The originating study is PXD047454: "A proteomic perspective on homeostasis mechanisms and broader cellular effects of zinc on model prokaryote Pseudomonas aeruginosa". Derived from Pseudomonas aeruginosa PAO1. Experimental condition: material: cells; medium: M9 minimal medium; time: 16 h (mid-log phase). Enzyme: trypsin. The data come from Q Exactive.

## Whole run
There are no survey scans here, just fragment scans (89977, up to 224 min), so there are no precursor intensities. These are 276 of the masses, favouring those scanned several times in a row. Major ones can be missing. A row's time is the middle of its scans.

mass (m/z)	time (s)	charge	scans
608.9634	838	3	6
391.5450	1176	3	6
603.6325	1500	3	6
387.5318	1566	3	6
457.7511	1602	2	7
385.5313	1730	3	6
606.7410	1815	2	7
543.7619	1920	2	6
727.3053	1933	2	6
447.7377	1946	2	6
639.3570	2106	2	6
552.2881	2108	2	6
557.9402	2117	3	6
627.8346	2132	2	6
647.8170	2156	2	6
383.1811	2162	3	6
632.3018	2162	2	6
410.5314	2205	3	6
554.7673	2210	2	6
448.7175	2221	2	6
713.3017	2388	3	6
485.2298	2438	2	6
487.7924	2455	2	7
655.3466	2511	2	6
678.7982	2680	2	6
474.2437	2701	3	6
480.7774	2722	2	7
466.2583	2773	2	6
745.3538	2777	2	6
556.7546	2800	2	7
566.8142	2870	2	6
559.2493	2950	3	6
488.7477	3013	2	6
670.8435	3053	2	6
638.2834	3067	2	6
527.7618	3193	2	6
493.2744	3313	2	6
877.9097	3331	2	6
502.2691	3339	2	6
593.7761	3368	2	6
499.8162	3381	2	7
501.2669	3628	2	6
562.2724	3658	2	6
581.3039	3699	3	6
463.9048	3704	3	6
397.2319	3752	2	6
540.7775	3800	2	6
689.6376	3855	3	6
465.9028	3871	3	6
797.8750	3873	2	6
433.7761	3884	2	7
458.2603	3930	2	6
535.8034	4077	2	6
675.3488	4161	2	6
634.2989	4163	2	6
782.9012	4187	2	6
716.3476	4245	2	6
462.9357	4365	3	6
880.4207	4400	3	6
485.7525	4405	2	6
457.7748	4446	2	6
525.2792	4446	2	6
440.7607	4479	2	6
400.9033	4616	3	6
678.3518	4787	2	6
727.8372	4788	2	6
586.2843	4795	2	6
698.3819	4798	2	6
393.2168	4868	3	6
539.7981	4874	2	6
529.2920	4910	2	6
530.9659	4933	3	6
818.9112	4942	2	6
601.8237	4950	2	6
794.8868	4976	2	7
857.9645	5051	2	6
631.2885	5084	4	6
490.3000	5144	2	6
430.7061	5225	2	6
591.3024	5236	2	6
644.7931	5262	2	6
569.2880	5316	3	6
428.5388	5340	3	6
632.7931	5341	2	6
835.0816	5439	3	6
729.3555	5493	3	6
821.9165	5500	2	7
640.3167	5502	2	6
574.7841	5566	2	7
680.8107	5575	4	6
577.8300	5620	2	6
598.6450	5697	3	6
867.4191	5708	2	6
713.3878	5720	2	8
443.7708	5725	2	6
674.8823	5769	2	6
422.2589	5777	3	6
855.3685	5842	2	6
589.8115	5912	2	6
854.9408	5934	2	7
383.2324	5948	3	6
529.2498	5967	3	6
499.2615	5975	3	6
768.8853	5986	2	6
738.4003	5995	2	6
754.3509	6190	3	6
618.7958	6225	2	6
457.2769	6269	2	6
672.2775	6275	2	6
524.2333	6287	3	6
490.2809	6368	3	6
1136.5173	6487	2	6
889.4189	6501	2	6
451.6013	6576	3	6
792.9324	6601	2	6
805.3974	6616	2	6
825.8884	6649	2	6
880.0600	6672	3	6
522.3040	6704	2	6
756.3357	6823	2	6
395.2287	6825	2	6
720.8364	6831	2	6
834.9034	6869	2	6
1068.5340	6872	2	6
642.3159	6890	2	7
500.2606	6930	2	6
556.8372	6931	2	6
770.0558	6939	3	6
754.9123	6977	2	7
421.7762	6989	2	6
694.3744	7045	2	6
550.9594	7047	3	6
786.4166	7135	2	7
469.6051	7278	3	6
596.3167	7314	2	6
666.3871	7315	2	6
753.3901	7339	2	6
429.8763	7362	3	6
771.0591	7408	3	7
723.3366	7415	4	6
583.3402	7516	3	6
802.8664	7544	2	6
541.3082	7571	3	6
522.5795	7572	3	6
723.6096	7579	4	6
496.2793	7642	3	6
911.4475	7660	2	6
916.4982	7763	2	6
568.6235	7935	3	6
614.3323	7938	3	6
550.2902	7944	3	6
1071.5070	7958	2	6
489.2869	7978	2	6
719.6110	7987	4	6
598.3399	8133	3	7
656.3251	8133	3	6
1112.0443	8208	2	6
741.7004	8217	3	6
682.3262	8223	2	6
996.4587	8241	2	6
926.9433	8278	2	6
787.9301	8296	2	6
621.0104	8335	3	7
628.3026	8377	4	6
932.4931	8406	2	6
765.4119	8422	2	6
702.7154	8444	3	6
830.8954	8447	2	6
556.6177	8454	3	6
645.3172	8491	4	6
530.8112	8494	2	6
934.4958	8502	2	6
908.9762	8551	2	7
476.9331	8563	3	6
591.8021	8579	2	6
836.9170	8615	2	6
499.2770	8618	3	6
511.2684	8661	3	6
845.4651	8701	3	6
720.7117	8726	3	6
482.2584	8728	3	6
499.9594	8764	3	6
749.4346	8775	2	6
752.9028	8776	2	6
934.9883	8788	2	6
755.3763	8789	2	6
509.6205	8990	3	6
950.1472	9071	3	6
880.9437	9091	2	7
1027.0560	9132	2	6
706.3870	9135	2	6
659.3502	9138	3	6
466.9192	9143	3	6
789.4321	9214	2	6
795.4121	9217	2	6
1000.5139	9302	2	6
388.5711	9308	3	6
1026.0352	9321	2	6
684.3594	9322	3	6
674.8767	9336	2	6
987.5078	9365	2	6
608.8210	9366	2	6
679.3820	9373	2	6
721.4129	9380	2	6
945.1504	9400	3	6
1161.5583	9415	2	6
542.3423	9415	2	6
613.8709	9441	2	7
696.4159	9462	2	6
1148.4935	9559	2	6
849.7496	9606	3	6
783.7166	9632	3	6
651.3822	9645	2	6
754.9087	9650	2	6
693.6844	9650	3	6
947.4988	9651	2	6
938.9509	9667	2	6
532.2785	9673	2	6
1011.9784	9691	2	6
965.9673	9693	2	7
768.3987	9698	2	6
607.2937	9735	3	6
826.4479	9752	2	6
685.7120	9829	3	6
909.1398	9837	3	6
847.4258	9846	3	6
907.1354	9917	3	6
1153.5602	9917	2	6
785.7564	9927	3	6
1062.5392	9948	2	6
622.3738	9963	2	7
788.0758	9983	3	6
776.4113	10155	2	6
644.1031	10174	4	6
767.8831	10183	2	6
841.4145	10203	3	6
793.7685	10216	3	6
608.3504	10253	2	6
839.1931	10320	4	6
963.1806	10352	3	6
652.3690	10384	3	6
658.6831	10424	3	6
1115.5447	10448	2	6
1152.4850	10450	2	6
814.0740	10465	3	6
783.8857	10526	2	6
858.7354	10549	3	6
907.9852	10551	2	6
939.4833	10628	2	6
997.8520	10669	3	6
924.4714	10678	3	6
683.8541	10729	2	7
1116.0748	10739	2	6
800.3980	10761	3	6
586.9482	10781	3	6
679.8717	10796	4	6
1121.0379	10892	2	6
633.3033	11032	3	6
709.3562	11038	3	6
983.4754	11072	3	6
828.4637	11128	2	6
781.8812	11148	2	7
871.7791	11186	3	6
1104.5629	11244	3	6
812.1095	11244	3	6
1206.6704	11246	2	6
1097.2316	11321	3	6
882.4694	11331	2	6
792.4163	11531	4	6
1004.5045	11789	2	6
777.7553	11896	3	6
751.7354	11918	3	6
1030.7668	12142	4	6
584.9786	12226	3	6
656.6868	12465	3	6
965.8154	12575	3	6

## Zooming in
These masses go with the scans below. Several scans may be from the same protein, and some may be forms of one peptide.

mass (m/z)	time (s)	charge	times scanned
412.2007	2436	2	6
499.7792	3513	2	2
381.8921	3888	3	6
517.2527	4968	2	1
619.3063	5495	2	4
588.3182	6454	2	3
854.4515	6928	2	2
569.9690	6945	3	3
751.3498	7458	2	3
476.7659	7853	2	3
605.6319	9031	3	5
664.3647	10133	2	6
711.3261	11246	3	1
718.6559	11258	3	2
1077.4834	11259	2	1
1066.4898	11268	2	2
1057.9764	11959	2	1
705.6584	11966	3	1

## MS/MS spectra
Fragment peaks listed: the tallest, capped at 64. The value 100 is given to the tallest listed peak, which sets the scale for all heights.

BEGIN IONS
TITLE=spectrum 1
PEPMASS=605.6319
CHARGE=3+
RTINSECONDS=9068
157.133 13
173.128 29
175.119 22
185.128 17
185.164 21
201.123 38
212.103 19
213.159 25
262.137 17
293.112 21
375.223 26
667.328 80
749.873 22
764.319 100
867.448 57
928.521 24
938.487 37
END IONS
Marked peaks:
ion	m/z
b7	764.319
y5	667.328
y7	867.448
internal SI	201.123
y8	938.487
internal SI-CO	173.128
y3	375.223
internal YE	293.112
y2	262.137
internal IA	185.128
internal IA-CO	157.133
Proposed sequence: DKGSNFDIASIYELDK - fairly confident
Protein: ornithine decarboxylase (speC, Q9HVQ3)

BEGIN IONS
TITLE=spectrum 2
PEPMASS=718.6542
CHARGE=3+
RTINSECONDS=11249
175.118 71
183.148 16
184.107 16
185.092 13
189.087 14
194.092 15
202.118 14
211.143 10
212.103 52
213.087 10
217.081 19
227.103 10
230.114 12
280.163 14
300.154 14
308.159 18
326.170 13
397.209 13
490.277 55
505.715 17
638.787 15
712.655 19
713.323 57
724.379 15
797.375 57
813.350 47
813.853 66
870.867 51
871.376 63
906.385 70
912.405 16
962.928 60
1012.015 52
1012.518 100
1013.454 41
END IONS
Marked peaks:
ion	m/z
y1	175.118
y15^2	906.385
y13^2+i	813.853
y14^2+i	871.376
y16^2	962.928
y6	797.375
y4	490.277
b2-H2O	212.103
y14^2	870.867
y13^2	813.350
y8	1013.454
precursor-H2O^3	712.655
internal TD	217.081
y7	912.405
internal IAD	300.154
a2	202.118
internal TD-CO	189.087
b3-NH3	326.170
b4-NH3	397.209
b2	230.114
b2-NH3	213.087
Proposed sequence: QTIADAYDQLTDC[+57.0215]FPFAR with a sodium ion in place of a proton (+21.982 Da); the site is not settled - fairly confident
Protein: ornithine decarboxylase (speC, Q9HVQ3)

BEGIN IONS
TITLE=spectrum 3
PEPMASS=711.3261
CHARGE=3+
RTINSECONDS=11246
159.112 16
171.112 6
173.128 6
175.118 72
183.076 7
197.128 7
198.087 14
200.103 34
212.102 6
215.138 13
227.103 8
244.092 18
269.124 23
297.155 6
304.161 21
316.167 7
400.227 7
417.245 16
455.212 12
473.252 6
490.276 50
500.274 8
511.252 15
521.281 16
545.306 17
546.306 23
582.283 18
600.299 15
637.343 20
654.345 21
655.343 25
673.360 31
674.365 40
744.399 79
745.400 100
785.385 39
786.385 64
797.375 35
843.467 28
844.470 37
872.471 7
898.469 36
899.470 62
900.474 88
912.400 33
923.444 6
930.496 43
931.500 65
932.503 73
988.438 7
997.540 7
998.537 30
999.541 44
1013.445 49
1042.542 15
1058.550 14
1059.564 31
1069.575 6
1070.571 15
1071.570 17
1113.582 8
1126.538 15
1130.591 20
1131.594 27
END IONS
Compared with scan 2, the neutral mass is about 21.98 Da lighter. The peaks in common include that scan's y1, y4, y6, y7 and y8.
Marked peaks:
ion	m/z
y1	175.118
y4	490.276
y8	1013.445
y6	797.375
y7	912.400
y5	637.343
b6-H2O	582.283
b6	600.299
y9	1126.538
b5-H2O	511.252
internal PFA	316.167
b9-H2O	988.438
y4-NH3	473.252
b2-H2O	212.102
Proposed sequence: QTIADAYDQLTDC[+57.0215]FPFAR - fairly confident
Protein: ornithine decarboxylase (speC, Q9HVQ3)

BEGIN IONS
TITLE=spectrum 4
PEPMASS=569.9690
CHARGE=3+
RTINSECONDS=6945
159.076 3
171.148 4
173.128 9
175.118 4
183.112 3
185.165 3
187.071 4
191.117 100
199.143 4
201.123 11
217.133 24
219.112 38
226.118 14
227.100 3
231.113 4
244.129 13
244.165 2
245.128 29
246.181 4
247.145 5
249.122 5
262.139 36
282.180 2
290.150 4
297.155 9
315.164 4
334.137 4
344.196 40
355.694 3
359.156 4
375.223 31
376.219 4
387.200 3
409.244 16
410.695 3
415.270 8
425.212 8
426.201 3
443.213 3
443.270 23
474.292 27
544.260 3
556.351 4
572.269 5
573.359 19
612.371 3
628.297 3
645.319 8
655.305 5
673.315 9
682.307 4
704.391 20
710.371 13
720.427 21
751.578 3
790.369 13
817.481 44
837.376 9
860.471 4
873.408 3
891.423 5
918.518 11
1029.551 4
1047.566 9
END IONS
Marked peaks:
ion	m/z
a2	191.117
y7	817.481
internal PFV	344.196
b2	219.112
y2	262.139
y3	375.223
internal PF	245.128
y4	474.292
internal PF-CO	217.133
y6	720.427
y5	573.359
y7^2	409.244
y2-H2O	244.129
b7	790.369
y8	918.518
y9	1047.566
internal FV	247.145
b8	891.423
y9-H2O	1029.551
internal PFVVI	556.351
internal ADK	315.164
internal VV-CO	171.148
b3	290.150
internal VV	199.143
internal AD	187.071
internal FAD	334.137
internal QET	359.156
internal AD-CO	159.076
b8-H2O	873.408
Proposed sequence: AFADKQETPFVVIDK - confident
Protein: ornithine decarboxylase (speC, Q9HVQ3)

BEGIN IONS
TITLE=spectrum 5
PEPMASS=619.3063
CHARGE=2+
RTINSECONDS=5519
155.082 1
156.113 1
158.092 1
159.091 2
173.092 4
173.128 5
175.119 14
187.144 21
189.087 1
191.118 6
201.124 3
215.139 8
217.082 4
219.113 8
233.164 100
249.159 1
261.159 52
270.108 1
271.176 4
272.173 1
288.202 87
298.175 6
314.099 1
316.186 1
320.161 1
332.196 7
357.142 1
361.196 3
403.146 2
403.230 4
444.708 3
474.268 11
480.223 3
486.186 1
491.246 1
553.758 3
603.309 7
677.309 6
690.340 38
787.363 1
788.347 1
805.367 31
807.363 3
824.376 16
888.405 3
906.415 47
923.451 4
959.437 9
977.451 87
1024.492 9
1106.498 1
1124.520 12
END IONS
Marked peaks:
ion	m/z
a2	233.164
y2	288.202
y9	977.451
b2	261.159
y8	906.415
y6	690.340
y7	805.367
y1	175.119
y10	1124.520
y4	474.268
y9-H2O	959.437
internal FA	219.113
b3	332.196
y5	603.309
internal FA-CO	191.118
internal AT	173.092
y2-NH3	271.176
internal TD	217.082
y3	403.230
y9-H2O^2	480.223
y8-H2O^2	444.708
y10-H2O^2	553.758
y8-H2O	888.405
internal DSEA	403.146
y7-NH3	788.347
internal FAT	320.161
internal AT-H2O	155.082
y1-NH3	158.092
y7-H2O	787.363
internal TD-CO	189.087
Proposed sequence: LFATDSEADLR - confident
Protein: ornithine decarboxylase (speC, Q9HVQ3)
Another precursor seems to contribute: TLTVFGENTEK, 2+, precursor 619.82. Ions: b2 215.139, b3 316.186, y4 491.246, y6 677.309, y7 824.376, y8 923.451, y9 1024.492

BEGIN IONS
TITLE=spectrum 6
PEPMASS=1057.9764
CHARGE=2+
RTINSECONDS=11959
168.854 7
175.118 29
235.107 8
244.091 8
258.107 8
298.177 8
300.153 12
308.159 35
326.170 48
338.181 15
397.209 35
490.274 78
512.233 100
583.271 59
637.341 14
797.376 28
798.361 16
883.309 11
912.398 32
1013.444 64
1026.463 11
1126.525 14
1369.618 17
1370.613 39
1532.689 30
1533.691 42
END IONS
Against scan 3, this peptide measures about 17.02 Da lighter. Recurring here: scan 3's y1, y4, y5, y6, y7, y8 and y9. Moved by the same mass: that scan's b6 to 583.271.
Marked peaks:
ion	m/z
b5	512.233
y4	490.274
y8	1013.444
b6	583.271
b3	326.170
y12+i	1533.691
b3-H2O	308.159
b4	397.209
y7	912.398
y12	1532.689
y1	175.118
y6	797.376
y11	1369.618
y9	1126.525
y5	637.341
internal IAD	300.153
a3	298.177
internal ADA	258.107
internal DQ	244.091
internal AY	235.107
Proposed sequence: [-17.0265]-QTIADAYDQLTDC[+57.0215]FPFAR - confident
Protein: ornithine decarboxylase (speC, Q9HVQ3)

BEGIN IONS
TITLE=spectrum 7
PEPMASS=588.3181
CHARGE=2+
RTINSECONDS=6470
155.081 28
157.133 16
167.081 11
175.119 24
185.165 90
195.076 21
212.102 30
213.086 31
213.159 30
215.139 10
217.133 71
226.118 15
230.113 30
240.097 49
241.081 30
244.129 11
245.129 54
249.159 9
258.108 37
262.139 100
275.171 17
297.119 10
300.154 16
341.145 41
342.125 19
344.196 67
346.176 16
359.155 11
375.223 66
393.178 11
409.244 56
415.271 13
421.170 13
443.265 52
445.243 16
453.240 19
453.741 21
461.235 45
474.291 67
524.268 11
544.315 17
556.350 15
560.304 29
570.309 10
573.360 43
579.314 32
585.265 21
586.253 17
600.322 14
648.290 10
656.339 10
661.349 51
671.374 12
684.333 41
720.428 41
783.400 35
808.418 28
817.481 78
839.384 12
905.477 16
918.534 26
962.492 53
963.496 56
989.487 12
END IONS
Relative to scan 4, this peptide measures about 532.26 Da lighter. Recurring here: scan 4's y2, y3, y4, y5, y6, y7, y7^2 and y8. Moved by the same mass: that scan's b7 to 258.108 (b2 here), b8 to 359.155 (b3 here).
Marked peaks:
ion	m/z
y2	262.139
internal VI-CO	185.165
y7	817.481
internal PF-CO	217.133
y4	474.291
internal PFV	344.196
y3	375.223
y7^2	409.244
internal PF	245.129
internal PFVV	443.265
b2-H2O	240.097
y5	573.360
b6-H2O	684.333
b3-H2O	341.145
y6	720.428
b2	258.108
b7-H2O	783.400
precursor-H2O^2	579.314
a2	230.113
b2-NH3	241.081
internal VI	213.159
y8	918.534
b5-H2O	585.265
b5-NH3	586.253
internal TPF	346.176
internal TPFV	445.243
internal PFVVI	556.350
internal PFVVID	671.374
y2-H2O	244.129
b3	359.155
Proposed sequence: QETPFVVIDK - confident
Protein: ornithine decarboxylase (speC, Q9HVQ3)

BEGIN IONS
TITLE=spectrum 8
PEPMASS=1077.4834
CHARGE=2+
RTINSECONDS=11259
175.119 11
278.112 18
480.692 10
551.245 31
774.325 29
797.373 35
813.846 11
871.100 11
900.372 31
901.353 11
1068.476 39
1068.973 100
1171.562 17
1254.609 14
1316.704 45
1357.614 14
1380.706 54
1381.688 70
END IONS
Marked peaks:
ion	m/z
precursor-NH3^2	1068.973
precursor-H2O^2	1068.476
y6	797.373
b8	900.372
b5	551.245
b12	1357.614
y10	1254.609
y1	175.119
Proposed sequence: QTIADAYDQLTDC[+57.0215]FPFAR with a sodium ion in place of a proton (+21.982 Da); the site is not settled - tentative
Protein: ornithine decarboxylase (speC, Q9HVQ3), if the peptide is right

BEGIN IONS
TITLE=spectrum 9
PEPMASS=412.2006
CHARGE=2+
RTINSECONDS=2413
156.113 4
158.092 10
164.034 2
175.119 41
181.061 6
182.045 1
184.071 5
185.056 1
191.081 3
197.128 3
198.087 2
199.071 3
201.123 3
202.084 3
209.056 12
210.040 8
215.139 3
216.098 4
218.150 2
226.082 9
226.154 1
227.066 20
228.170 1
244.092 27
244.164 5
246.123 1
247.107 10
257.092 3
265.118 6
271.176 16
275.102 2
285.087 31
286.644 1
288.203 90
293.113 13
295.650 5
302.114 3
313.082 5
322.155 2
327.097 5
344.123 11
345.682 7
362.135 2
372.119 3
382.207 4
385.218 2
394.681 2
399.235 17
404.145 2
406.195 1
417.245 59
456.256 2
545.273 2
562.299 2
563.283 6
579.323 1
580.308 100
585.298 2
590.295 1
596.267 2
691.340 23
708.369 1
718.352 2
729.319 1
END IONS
Marked peaks:
ion	m/z
y2	288.203
y3	417.245
y1	175.119
y6-NH3	691.340
y3-H2O	399.235
y2-NH3	271.176
y1-NH3	158.092
y6-H2O^2	345.682
y4-H2O	456.256
y6	708.369
Proposed sequence: DYAGELR - doubtful
Protein: a variant or close relative of Exodeoxyribonuclease I (sbcB, Q9HW85), if the peptide is right

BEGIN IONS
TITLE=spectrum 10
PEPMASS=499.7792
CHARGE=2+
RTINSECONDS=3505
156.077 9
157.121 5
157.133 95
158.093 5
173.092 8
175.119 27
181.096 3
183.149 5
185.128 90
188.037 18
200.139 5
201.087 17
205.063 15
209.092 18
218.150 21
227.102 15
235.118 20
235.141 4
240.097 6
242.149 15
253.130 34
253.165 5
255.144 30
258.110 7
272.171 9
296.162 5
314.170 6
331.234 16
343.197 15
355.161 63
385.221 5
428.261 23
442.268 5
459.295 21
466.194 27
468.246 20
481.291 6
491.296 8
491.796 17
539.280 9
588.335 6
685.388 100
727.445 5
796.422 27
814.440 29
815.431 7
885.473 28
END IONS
Marked peaks:
ion	m/z
y6	685.388
a2	157.133
b2	185.128
internal PEQ	355.161
y7	814.440
y8	885.473
y7-H2O	796.422
y4	459.295
y2	218.150
internal PEQL	468.246
internal EP-H2O	209.092
internal AE	201.087
y3	331.234
y6^2	343.197
internal QL	242.149
internal EP	227.102
internal PEQLA	539.280
internal AE-CO	173.092
internal EQ	258.110
b3	314.170
internal EQ-H2O	240.097
y5	588.335
y2-H2O	200.139
y4-NH3	442.268
b3-H2O	296.162
Proposed sequence: LAEPEQLAK - confident
Protein: Exodeoxyribonuclease I (sbcB, Q9HW85)

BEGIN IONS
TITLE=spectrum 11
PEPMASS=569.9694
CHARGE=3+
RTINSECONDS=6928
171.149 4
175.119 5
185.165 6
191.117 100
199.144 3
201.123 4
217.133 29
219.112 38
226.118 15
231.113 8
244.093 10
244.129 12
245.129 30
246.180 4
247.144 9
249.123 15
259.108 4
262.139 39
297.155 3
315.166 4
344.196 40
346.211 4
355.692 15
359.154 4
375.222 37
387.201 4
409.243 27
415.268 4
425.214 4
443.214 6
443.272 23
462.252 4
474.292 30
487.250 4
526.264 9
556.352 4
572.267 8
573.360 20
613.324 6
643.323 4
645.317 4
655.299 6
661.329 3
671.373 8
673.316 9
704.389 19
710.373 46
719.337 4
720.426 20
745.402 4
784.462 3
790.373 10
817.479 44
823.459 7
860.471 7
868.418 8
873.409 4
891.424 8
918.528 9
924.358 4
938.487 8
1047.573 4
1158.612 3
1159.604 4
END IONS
Same precursor as scan 4 and at about the same time. Recurring here: that scan's y3, y4, y5, y6, y7, y7^2, y8 and y9.
Marked peaks:
ion	m/z
a2	191.117
y7	817.479
internal PFV	344.196
y2	262.139
b2	219.112
y3	375.222
y4	474.292
internal PF	245.129
internal PF-CO	217.133
y7^2	409.243
y5	573.360
y6	720.426
y2-H2O	244.129
b7	790.373
y8	918.528
internal FV	247.144
b8	891.424
internal PFVVID	671.373
internal KQET	487.250
internal ADK	315.166
y9	1047.573
internal PFVVI	556.352
b6-H2O	643.323
b8-H2O	873.409
internal VV-CO	171.149
internal FVV	346.211
y13^2	745.402
internal QET	359.154
b6	661.329
internal VV	199.144
y10-NH3	1158.612
Proposed sequence: AFADKQETPFVVIDK - confident
Protein: ornithine decarboxylase (speC, Q9HVQ3)

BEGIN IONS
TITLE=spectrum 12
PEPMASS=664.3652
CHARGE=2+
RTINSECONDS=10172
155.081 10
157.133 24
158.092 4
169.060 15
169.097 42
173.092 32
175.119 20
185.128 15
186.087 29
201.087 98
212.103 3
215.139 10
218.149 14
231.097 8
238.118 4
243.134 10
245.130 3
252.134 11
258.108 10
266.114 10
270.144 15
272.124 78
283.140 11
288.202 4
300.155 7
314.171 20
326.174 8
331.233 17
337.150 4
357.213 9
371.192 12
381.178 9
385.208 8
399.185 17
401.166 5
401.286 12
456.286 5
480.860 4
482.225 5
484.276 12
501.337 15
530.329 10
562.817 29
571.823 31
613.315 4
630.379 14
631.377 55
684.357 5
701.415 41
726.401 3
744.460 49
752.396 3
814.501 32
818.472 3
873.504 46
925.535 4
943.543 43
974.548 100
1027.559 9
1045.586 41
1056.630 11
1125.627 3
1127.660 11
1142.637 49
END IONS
Marked peaks:
ion	m/z
y8	974.548
y5	631.377
y6	744.460
y10	1142.637
y7	873.504
internal PA	169.097
y9	1045.586
internal AT	173.092
y10^2	571.823
y10-H2O^2	562.817
b2	186.087
y1	175.119
internal PATE	399.185
internal PAT	270.144
b2-NH3	169.060
y3	401.286
b3	283.140
internal PAT-H2O	252.134
y4	530.329
b3-NH3	266.114
internal AT-H2O	155.081
internal IT	215.139
internal EI	243.134
internal TE	231.097
internal PATEIT	613.315
a2	158.092
y2	288.202
b4-NH3	337.150
internal NP	212.103
Proposed sequence: ANPATEITELLR - confident
Protein: ornithine decarboxylase (speC, Q9HVQ3)
Another precursor seems to contribute: AEAIEIAEGLLAK, 2+, precursor 664.38. Ions: b2 201.087, y2 218.149, b3 272.124, y3 331.233, b4 385.208, y5 501.337, y6 630.379, y7 701.415, y8 814.501, y9 943.543, y10 1056.630, y11 1127.660

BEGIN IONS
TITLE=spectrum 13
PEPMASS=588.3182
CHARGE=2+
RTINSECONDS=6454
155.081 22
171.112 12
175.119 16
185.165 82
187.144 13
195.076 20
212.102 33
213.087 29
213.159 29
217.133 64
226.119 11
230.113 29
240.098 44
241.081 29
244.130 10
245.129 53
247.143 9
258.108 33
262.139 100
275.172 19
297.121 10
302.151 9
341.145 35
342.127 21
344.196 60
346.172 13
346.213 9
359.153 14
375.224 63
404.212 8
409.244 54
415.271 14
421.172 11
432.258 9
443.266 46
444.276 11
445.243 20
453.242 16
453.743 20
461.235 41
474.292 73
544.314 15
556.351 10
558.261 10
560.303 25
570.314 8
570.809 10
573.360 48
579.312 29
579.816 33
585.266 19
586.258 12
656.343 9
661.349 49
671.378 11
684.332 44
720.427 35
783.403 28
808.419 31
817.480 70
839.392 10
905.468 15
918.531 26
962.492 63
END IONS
Same precursor as scan 7 and at about the same time. The peaks in common include scan 7's y2, y3, y4, y5, y6, y7, y7^2 and y8.
Marked peaks:
ion	m/z
y2	262.139
y4	474.292
y7	817.480
internal PF-CO	217.133
y3	375.224
internal PFV	344.196
y7^2	409.244
internal PF	245.129
y5	573.360
internal PFVV	443.266
b6-H2O	684.332
b2-H2O	240.098
y6	720.427
b3-H2O	341.145
precursor-H2O^2+i	579.816
b2	258.108
precursor-H2O^2	579.312
b2-NH3	241.081
a2	230.113
b7-H2O	783.403
y8	918.531
b3-NH3	342.127
internal TPFV	445.243
b5-H2O	585.266
b3	359.153
internal PFVVID	671.378
internal PFVVI	556.351
y2-H2O	244.130
internal FVV	346.213
internal FV	247.143
Proposed sequence: QETPFVVIDK - confident
Protein: ornithine decarboxylase (speC, Q9HVQ3)
Another precursor seems to contribute: VLGPFTVGEGAK, 2+, precursor 587.83. Ions: b2 213.159, y3 275.172, y4 404.212, y5 461.235, y6 560.303, y7 661.349, y8 808.419, y9 905.468, y10 962.492

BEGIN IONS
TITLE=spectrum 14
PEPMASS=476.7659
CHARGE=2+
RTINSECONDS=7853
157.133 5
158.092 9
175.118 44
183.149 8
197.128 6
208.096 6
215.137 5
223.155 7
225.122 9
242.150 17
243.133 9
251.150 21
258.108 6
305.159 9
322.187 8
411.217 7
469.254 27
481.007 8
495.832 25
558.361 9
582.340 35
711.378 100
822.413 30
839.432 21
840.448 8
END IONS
Marked peaks:
ion	m/z
y5	711.378
y1	175.118
y4	582.340
y6-NH3	822.413
y3	469.254
y6	839.432
b2	242.150
b2-NH3	225.122
internal EL	243.133
y1-NH3	158.092
y2-NH3	305.159
y2	322.187
y6-H2O^2	411.217
internal QE	258.108
internal EL-CO	215.137
Proposed sequence: LQELFFR - confident
Protein: Exodeoxyribonuclease I (sbcB, Q9HW85)

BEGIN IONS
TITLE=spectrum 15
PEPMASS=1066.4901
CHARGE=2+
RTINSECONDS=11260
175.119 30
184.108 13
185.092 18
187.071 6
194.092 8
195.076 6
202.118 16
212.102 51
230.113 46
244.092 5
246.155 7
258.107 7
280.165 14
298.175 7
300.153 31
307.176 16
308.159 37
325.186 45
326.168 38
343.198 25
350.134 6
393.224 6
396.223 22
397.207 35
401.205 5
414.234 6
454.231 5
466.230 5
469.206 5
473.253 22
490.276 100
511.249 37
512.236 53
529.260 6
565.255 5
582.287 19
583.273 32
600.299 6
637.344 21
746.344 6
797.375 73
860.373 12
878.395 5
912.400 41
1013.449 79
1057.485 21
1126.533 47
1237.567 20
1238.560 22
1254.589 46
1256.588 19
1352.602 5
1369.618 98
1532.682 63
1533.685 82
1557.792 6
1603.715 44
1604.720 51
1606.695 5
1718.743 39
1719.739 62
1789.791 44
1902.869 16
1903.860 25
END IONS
The same neutral mass as scan 3, at another charge and at about the same time. Shared peaks include scan 3's b6, y1, y4, y5, y6, y7, y8 and y9.
Marked peaks:
ion	m/z
y4	490.276
y11	1369.618
y12+i	1533.685
y8	1013.449
y6	797.375
y12	1532.682
y14+i	1719.739
b5-NH3	512.236
y13+i	1604.720
b2-H2O	212.102
y9	1126.533
b2	230.113
y10	1254.589
b3-H2O	325.186
y15	1789.791
y13	1603.715
y7	912.400
y14	1718.743
b3-NH3	326.168
b5-H2O	511.249
b4-NH3	397.207
b6-NH3	583.273
internal IAD	300.153
y1	175.119
b3	343.198
y16+i	1903.860
y10-NH3+i	1238.560
b4-H2O	396.223
y4-NH3	473.253
precursor-H2O^2	1057.485
y5	637.344
y10-NH3	1237.567
b6-H2O	582.287
y16	1902.869
a2	202.118
b8-H2O	860.373
internal ADA	258.107
y2	246.155
b4	414.234
internal AD	187.071
b6	600.299
b5	529.260
internal DAY	350.134
y3	393.224
b8	878.395
internal TIAD	401.205
y11-NH3	1352.602
internal DQ	244.092
Proposed sequence: QTIADAYDQLTDC[+57.0215]FPFAR - confident
Protein: ornithine decarboxylase (speC, Q9HVQ3)

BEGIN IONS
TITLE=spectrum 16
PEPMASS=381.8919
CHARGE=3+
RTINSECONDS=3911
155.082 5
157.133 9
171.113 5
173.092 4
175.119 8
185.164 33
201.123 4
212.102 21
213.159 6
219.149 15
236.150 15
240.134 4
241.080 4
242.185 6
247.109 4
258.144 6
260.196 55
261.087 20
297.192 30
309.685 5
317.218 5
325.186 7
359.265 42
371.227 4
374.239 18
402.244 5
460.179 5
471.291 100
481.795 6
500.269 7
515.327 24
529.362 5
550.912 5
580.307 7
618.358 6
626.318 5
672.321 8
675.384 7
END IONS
Marked peaks:
ion	m/z
y2	260.196
y3	359.265
b6	672.321
b4	500.269
b2	242.185
y5	529.362
b3	371.227
Proposed sequence: LKEEDGIVLK - confident
Protein: ornithine decarboxylase (speC, Q9HVQ3)

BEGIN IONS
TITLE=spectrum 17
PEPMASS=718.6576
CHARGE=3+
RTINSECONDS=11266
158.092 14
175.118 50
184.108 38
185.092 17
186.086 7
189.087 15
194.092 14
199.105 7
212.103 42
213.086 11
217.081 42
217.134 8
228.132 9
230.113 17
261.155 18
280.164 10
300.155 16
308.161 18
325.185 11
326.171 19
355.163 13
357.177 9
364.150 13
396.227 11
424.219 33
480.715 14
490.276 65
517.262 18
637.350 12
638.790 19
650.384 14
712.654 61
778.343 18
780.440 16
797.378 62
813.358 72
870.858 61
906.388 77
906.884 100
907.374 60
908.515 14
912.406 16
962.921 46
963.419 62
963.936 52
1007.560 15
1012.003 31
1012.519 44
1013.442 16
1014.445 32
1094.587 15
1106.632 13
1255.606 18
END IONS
Same precursor as scan 2 and at about the same time. Recurring here: scan 2's y4, y6, y7, y8, y13^2, y14^2, y15^2 and y16^2.
Marked peaks:
ion	m/z
y15^2+i	906.884
y15^2	906.388
y13^2	813.358
y4	490.276
y6	797.378
y16^2+i	963.419
precursor-H2O^3	712.654
y14^2	870.858
y1	175.118
y16^2	962.921
b2-H2O	212.103
internal TD	217.081
b3-NH3	326.171
b2	230.113
y7	912.406
y8	1013.442
internal IAD	300.155
internal TD-CO	189.087
y1-NH3	158.092
y5	637.350
b4-H2O	396.227
b2-NH3	213.086
b3-H2O	325.185
Proposed sequence: QTIADAYDQLTDC[+57.0215]FPFAR, carrying a sodium ion in place of a proton (+21.982 Da) at an undetermined site - fairly confident
Protein: ornithine decarboxylase (speC, Q9HVQ3)

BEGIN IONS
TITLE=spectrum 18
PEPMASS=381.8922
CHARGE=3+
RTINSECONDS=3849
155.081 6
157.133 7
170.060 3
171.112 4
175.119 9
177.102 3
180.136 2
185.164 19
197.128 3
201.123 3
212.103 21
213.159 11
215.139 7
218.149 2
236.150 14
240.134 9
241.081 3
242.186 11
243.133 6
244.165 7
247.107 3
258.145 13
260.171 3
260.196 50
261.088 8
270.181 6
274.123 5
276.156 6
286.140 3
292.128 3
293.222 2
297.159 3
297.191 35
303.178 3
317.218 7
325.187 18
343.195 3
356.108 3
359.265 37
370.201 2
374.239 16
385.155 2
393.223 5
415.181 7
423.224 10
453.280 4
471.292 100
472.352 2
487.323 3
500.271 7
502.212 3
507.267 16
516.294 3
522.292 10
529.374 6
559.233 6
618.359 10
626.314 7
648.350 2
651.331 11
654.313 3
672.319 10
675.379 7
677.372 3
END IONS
The same precursor as scan 16. The peaks in common include scan 16's b2, b4, b6, y2, y3 and y5.
Marked peaks:
ion	m/z
y2	260.196
y3	359.265
b2	242.186
b6	672.319
internal EDGI	415.181
b4	500.271
internal GIV	270.181
y5	529.374
b6-H2O	654.313
internal DGI	286.140
internal KEED	502.212
y4	472.352
y3^2	180.136
Proposed sequence: LKEEDGIVLK - confident
Protein: ornithine decarboxylase (speC, Q9HVQ3)

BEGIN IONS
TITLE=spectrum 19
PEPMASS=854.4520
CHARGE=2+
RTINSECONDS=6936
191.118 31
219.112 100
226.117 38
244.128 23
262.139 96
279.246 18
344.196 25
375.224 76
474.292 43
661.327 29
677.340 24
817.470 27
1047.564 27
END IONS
The same neutral mass as scan 11, at another charge and at about the same time. Recurring here: scan 11's b2, b6, y2, y3, y4, y7 and y9.
Marked peaks:
ion	m/z
b2	219.112
y2	262.139
y3	375.224
y4	474.292
a2	191.118
b6	661.327
y7	817.470
y9	1047.564
internal PFV	344.196
y2-H2O	244.128
Proposed sequence: AFADKQETPFVVIDK - fairly confident
Protein: ornithine decarboxylase (speC, Q9HVQ3)

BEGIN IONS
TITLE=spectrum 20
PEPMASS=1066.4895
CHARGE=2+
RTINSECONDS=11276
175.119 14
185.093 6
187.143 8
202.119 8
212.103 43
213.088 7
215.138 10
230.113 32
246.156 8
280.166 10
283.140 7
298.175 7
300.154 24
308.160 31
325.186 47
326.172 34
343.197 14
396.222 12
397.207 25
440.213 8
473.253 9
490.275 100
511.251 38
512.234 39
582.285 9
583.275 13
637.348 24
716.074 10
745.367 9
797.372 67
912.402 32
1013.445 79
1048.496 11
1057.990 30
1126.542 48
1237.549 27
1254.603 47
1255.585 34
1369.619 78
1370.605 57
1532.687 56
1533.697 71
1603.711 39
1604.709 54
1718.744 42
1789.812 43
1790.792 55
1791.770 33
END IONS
The same precursor as scan 15 and at about the same time. Recurring here: that scan's y8, y9, y10, y11, y12, y13, y14 and y15.
Marked peaks:
ion	m/z
y4	490.275
y8	1013.445
y11	1369.619
y12+i	1533.697
y6	797.372
y12	1532.687
y13+i	1604.709
y9	1126.542
b3-H2O	325.186
y10	1254.603
y15	1789.812
b2-H2O	212.103
y14	1718.744
b5-NH3	512.234
y13	1603.711
b5-H2O	511.251
b3-NH3	326.172
y7	912.402
b2	230.113
precursor-NH3^2	1057.990
y10-NH3	1237.549
b4-NH3	397.207
y5	637.348
internal IAD	300.154
b3	343.197
y1	175.119
b6-NH3	583.275
b4-H2O	396.222
internal TI	215.138
b6-H2O	582.285
y4-NH3	473.253
internal TI-CO	187.143
a2	202.119
y2	246.156
b2-NH3	213.088
Proposed sequence: QTIADAYDQLTDC[+57.0215]FPFAR - confident
Protein: ornithine decarboxylase (speC, Q9HVQ3)

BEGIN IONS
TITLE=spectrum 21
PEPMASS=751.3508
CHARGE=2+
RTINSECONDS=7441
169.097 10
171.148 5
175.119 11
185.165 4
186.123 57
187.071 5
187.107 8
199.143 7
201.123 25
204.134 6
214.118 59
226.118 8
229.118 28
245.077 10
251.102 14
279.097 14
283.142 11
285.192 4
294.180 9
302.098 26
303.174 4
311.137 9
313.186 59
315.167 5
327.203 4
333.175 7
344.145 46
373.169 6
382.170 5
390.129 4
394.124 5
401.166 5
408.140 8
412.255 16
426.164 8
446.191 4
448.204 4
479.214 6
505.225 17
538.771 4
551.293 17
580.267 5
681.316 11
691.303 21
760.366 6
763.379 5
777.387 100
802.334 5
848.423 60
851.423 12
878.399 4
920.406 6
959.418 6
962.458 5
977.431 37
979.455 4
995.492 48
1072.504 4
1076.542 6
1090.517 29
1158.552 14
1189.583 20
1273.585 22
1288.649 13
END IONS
Marked peaks:
ion	m/z
y6	777.387
y7	848.423
y8	995.492
b3	344.145
b2	229.118
a2	201.123
y10	1273.585
y4	551.293
y9	1158.552
y1	175.119
internal DYF	426.164
internal EDY	408.140
y6-NH3	760.366
internal EDY-H2O	390.129
y2	303.174
Proposed sequence: VEDYFAPETFQR - confident
Protein: ornithine decarboxylase (speC, Q9HVQ3)
Another precursor seems to contribute: NVVVLGTQWGDEGK, 2+, precursor 751.38. Ions: y2 204.134, b2 214.118, b3 313.186, y3 333.175, b4 412.255, y4 448.204, y5 505.225, y6 691.303, y8 920.406, y9 977.431, y10 1090.517, y11 1189.583, y12 1288.649

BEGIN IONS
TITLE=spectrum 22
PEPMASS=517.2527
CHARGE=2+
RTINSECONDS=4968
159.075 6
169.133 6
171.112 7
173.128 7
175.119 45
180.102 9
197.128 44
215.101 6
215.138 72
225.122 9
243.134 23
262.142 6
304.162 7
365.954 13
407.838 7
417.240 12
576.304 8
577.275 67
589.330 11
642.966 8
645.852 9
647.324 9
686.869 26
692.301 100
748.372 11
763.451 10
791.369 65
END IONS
Marked peaks:
ion	m/z
y5	692.301
a2	215.138
y4	577.275
y6	791.369
y1	175.119
b2	243.134
y3	417.240
b2-H2O	225.122
y2	304.162
internal VD	215.101
Proposed sequence: ELVDC[+57.0215]LER - confident
Protein: Protein phosphatase CheZ (cheZ, Q02JU1)

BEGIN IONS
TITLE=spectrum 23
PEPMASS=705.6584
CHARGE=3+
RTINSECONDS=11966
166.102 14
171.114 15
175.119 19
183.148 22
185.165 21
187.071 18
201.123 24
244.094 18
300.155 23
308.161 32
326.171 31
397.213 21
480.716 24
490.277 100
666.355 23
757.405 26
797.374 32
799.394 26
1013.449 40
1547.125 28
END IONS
The same neutral mass as scan 6, at another charge and at about the same time. The peaks in common include scan 6's b3, b4, y1, y4, y6 and y8.
Marked peaks:
ion	m/z
y4	490.277
y8	1013.449
y6	797.374
b3-H2O	308.161
b3	326.171
internal IAD	300.155
b4	397.213
y1	175.119
internal AD	187.071
internal DQ	244.094
Proposed sequence: [-17.0265]-QTIADAYDQLTDC[+57.0215]FPFAR - fairly confident
Protein: ornithine decarboxylase (speC, Q9HVQ3)

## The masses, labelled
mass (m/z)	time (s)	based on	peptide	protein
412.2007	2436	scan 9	DYAGELR (only a guess)	a variant or close relative of sbcB, if the peptide is right
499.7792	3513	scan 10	LAEPEQLAK	sbcB
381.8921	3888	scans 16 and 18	LKEEDGIVLK	speC
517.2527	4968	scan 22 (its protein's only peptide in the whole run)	ELVDC[+57.0215]LER	cheZ (rests on one peptide)
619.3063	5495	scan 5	LFATDSEADLR	speC
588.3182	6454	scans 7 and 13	QETPFVVIDK	speC
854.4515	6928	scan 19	AFADKQETPFVVIDK	speC
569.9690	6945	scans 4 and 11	AFADKQETPFVVIDK	speC
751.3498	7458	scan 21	VEDYFAPETFQR	speC
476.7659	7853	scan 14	LQELFFR	sbcB
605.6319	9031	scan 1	DKGSNFDIASIYELDK	speC
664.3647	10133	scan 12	ANPATEITELLR	speC
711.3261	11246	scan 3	QTIADAYDQLTDC[+57.0215]FPFAR	speC
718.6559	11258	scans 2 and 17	QTIADAYDQLTDC[+57.0215]FPFAR, carrying a sodium ion in place of a proton (+21.982 Da) at an undetermined site	speC
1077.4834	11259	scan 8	QTIADAYDQLTDC[+57.0215]FPFAR, carrying a sodium ion in place of a proton (+21.982 Da) at an undetermined site (only a guess)	speC, if the peptide is right
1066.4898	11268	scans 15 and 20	QTIADAYDQLTDC[+57.0215]FPFAR	speC
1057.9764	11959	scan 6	[-17.0265]-QTIADAYDQLTDC[+57.0215]FPFAR	speC
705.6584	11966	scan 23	[-17.0265]-QTIADAYDQLTDC[+57.0215]FPFAR	speC

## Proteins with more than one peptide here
- Scans 1, 2, 3, 4, 5, 6, 7, 11, 12, 13, 15, 16, 17, 18, 19, 20, 21 and 23: 8 peptides of ornithine decarboxylase (speC, Q9HVQ3). These scans cover residues 5-16, 19-51, 58-85, 118-128 and 211-220 of its 387 residues. Scan 8 may belong here too.
- Scans 10 and 14: 2 peptides of Exodeoxyribonuclease I (sbcB, Q9HW85). These scans cover residues 379-387 and 397-403 of its 480 residues. Scan 9 may belong here too.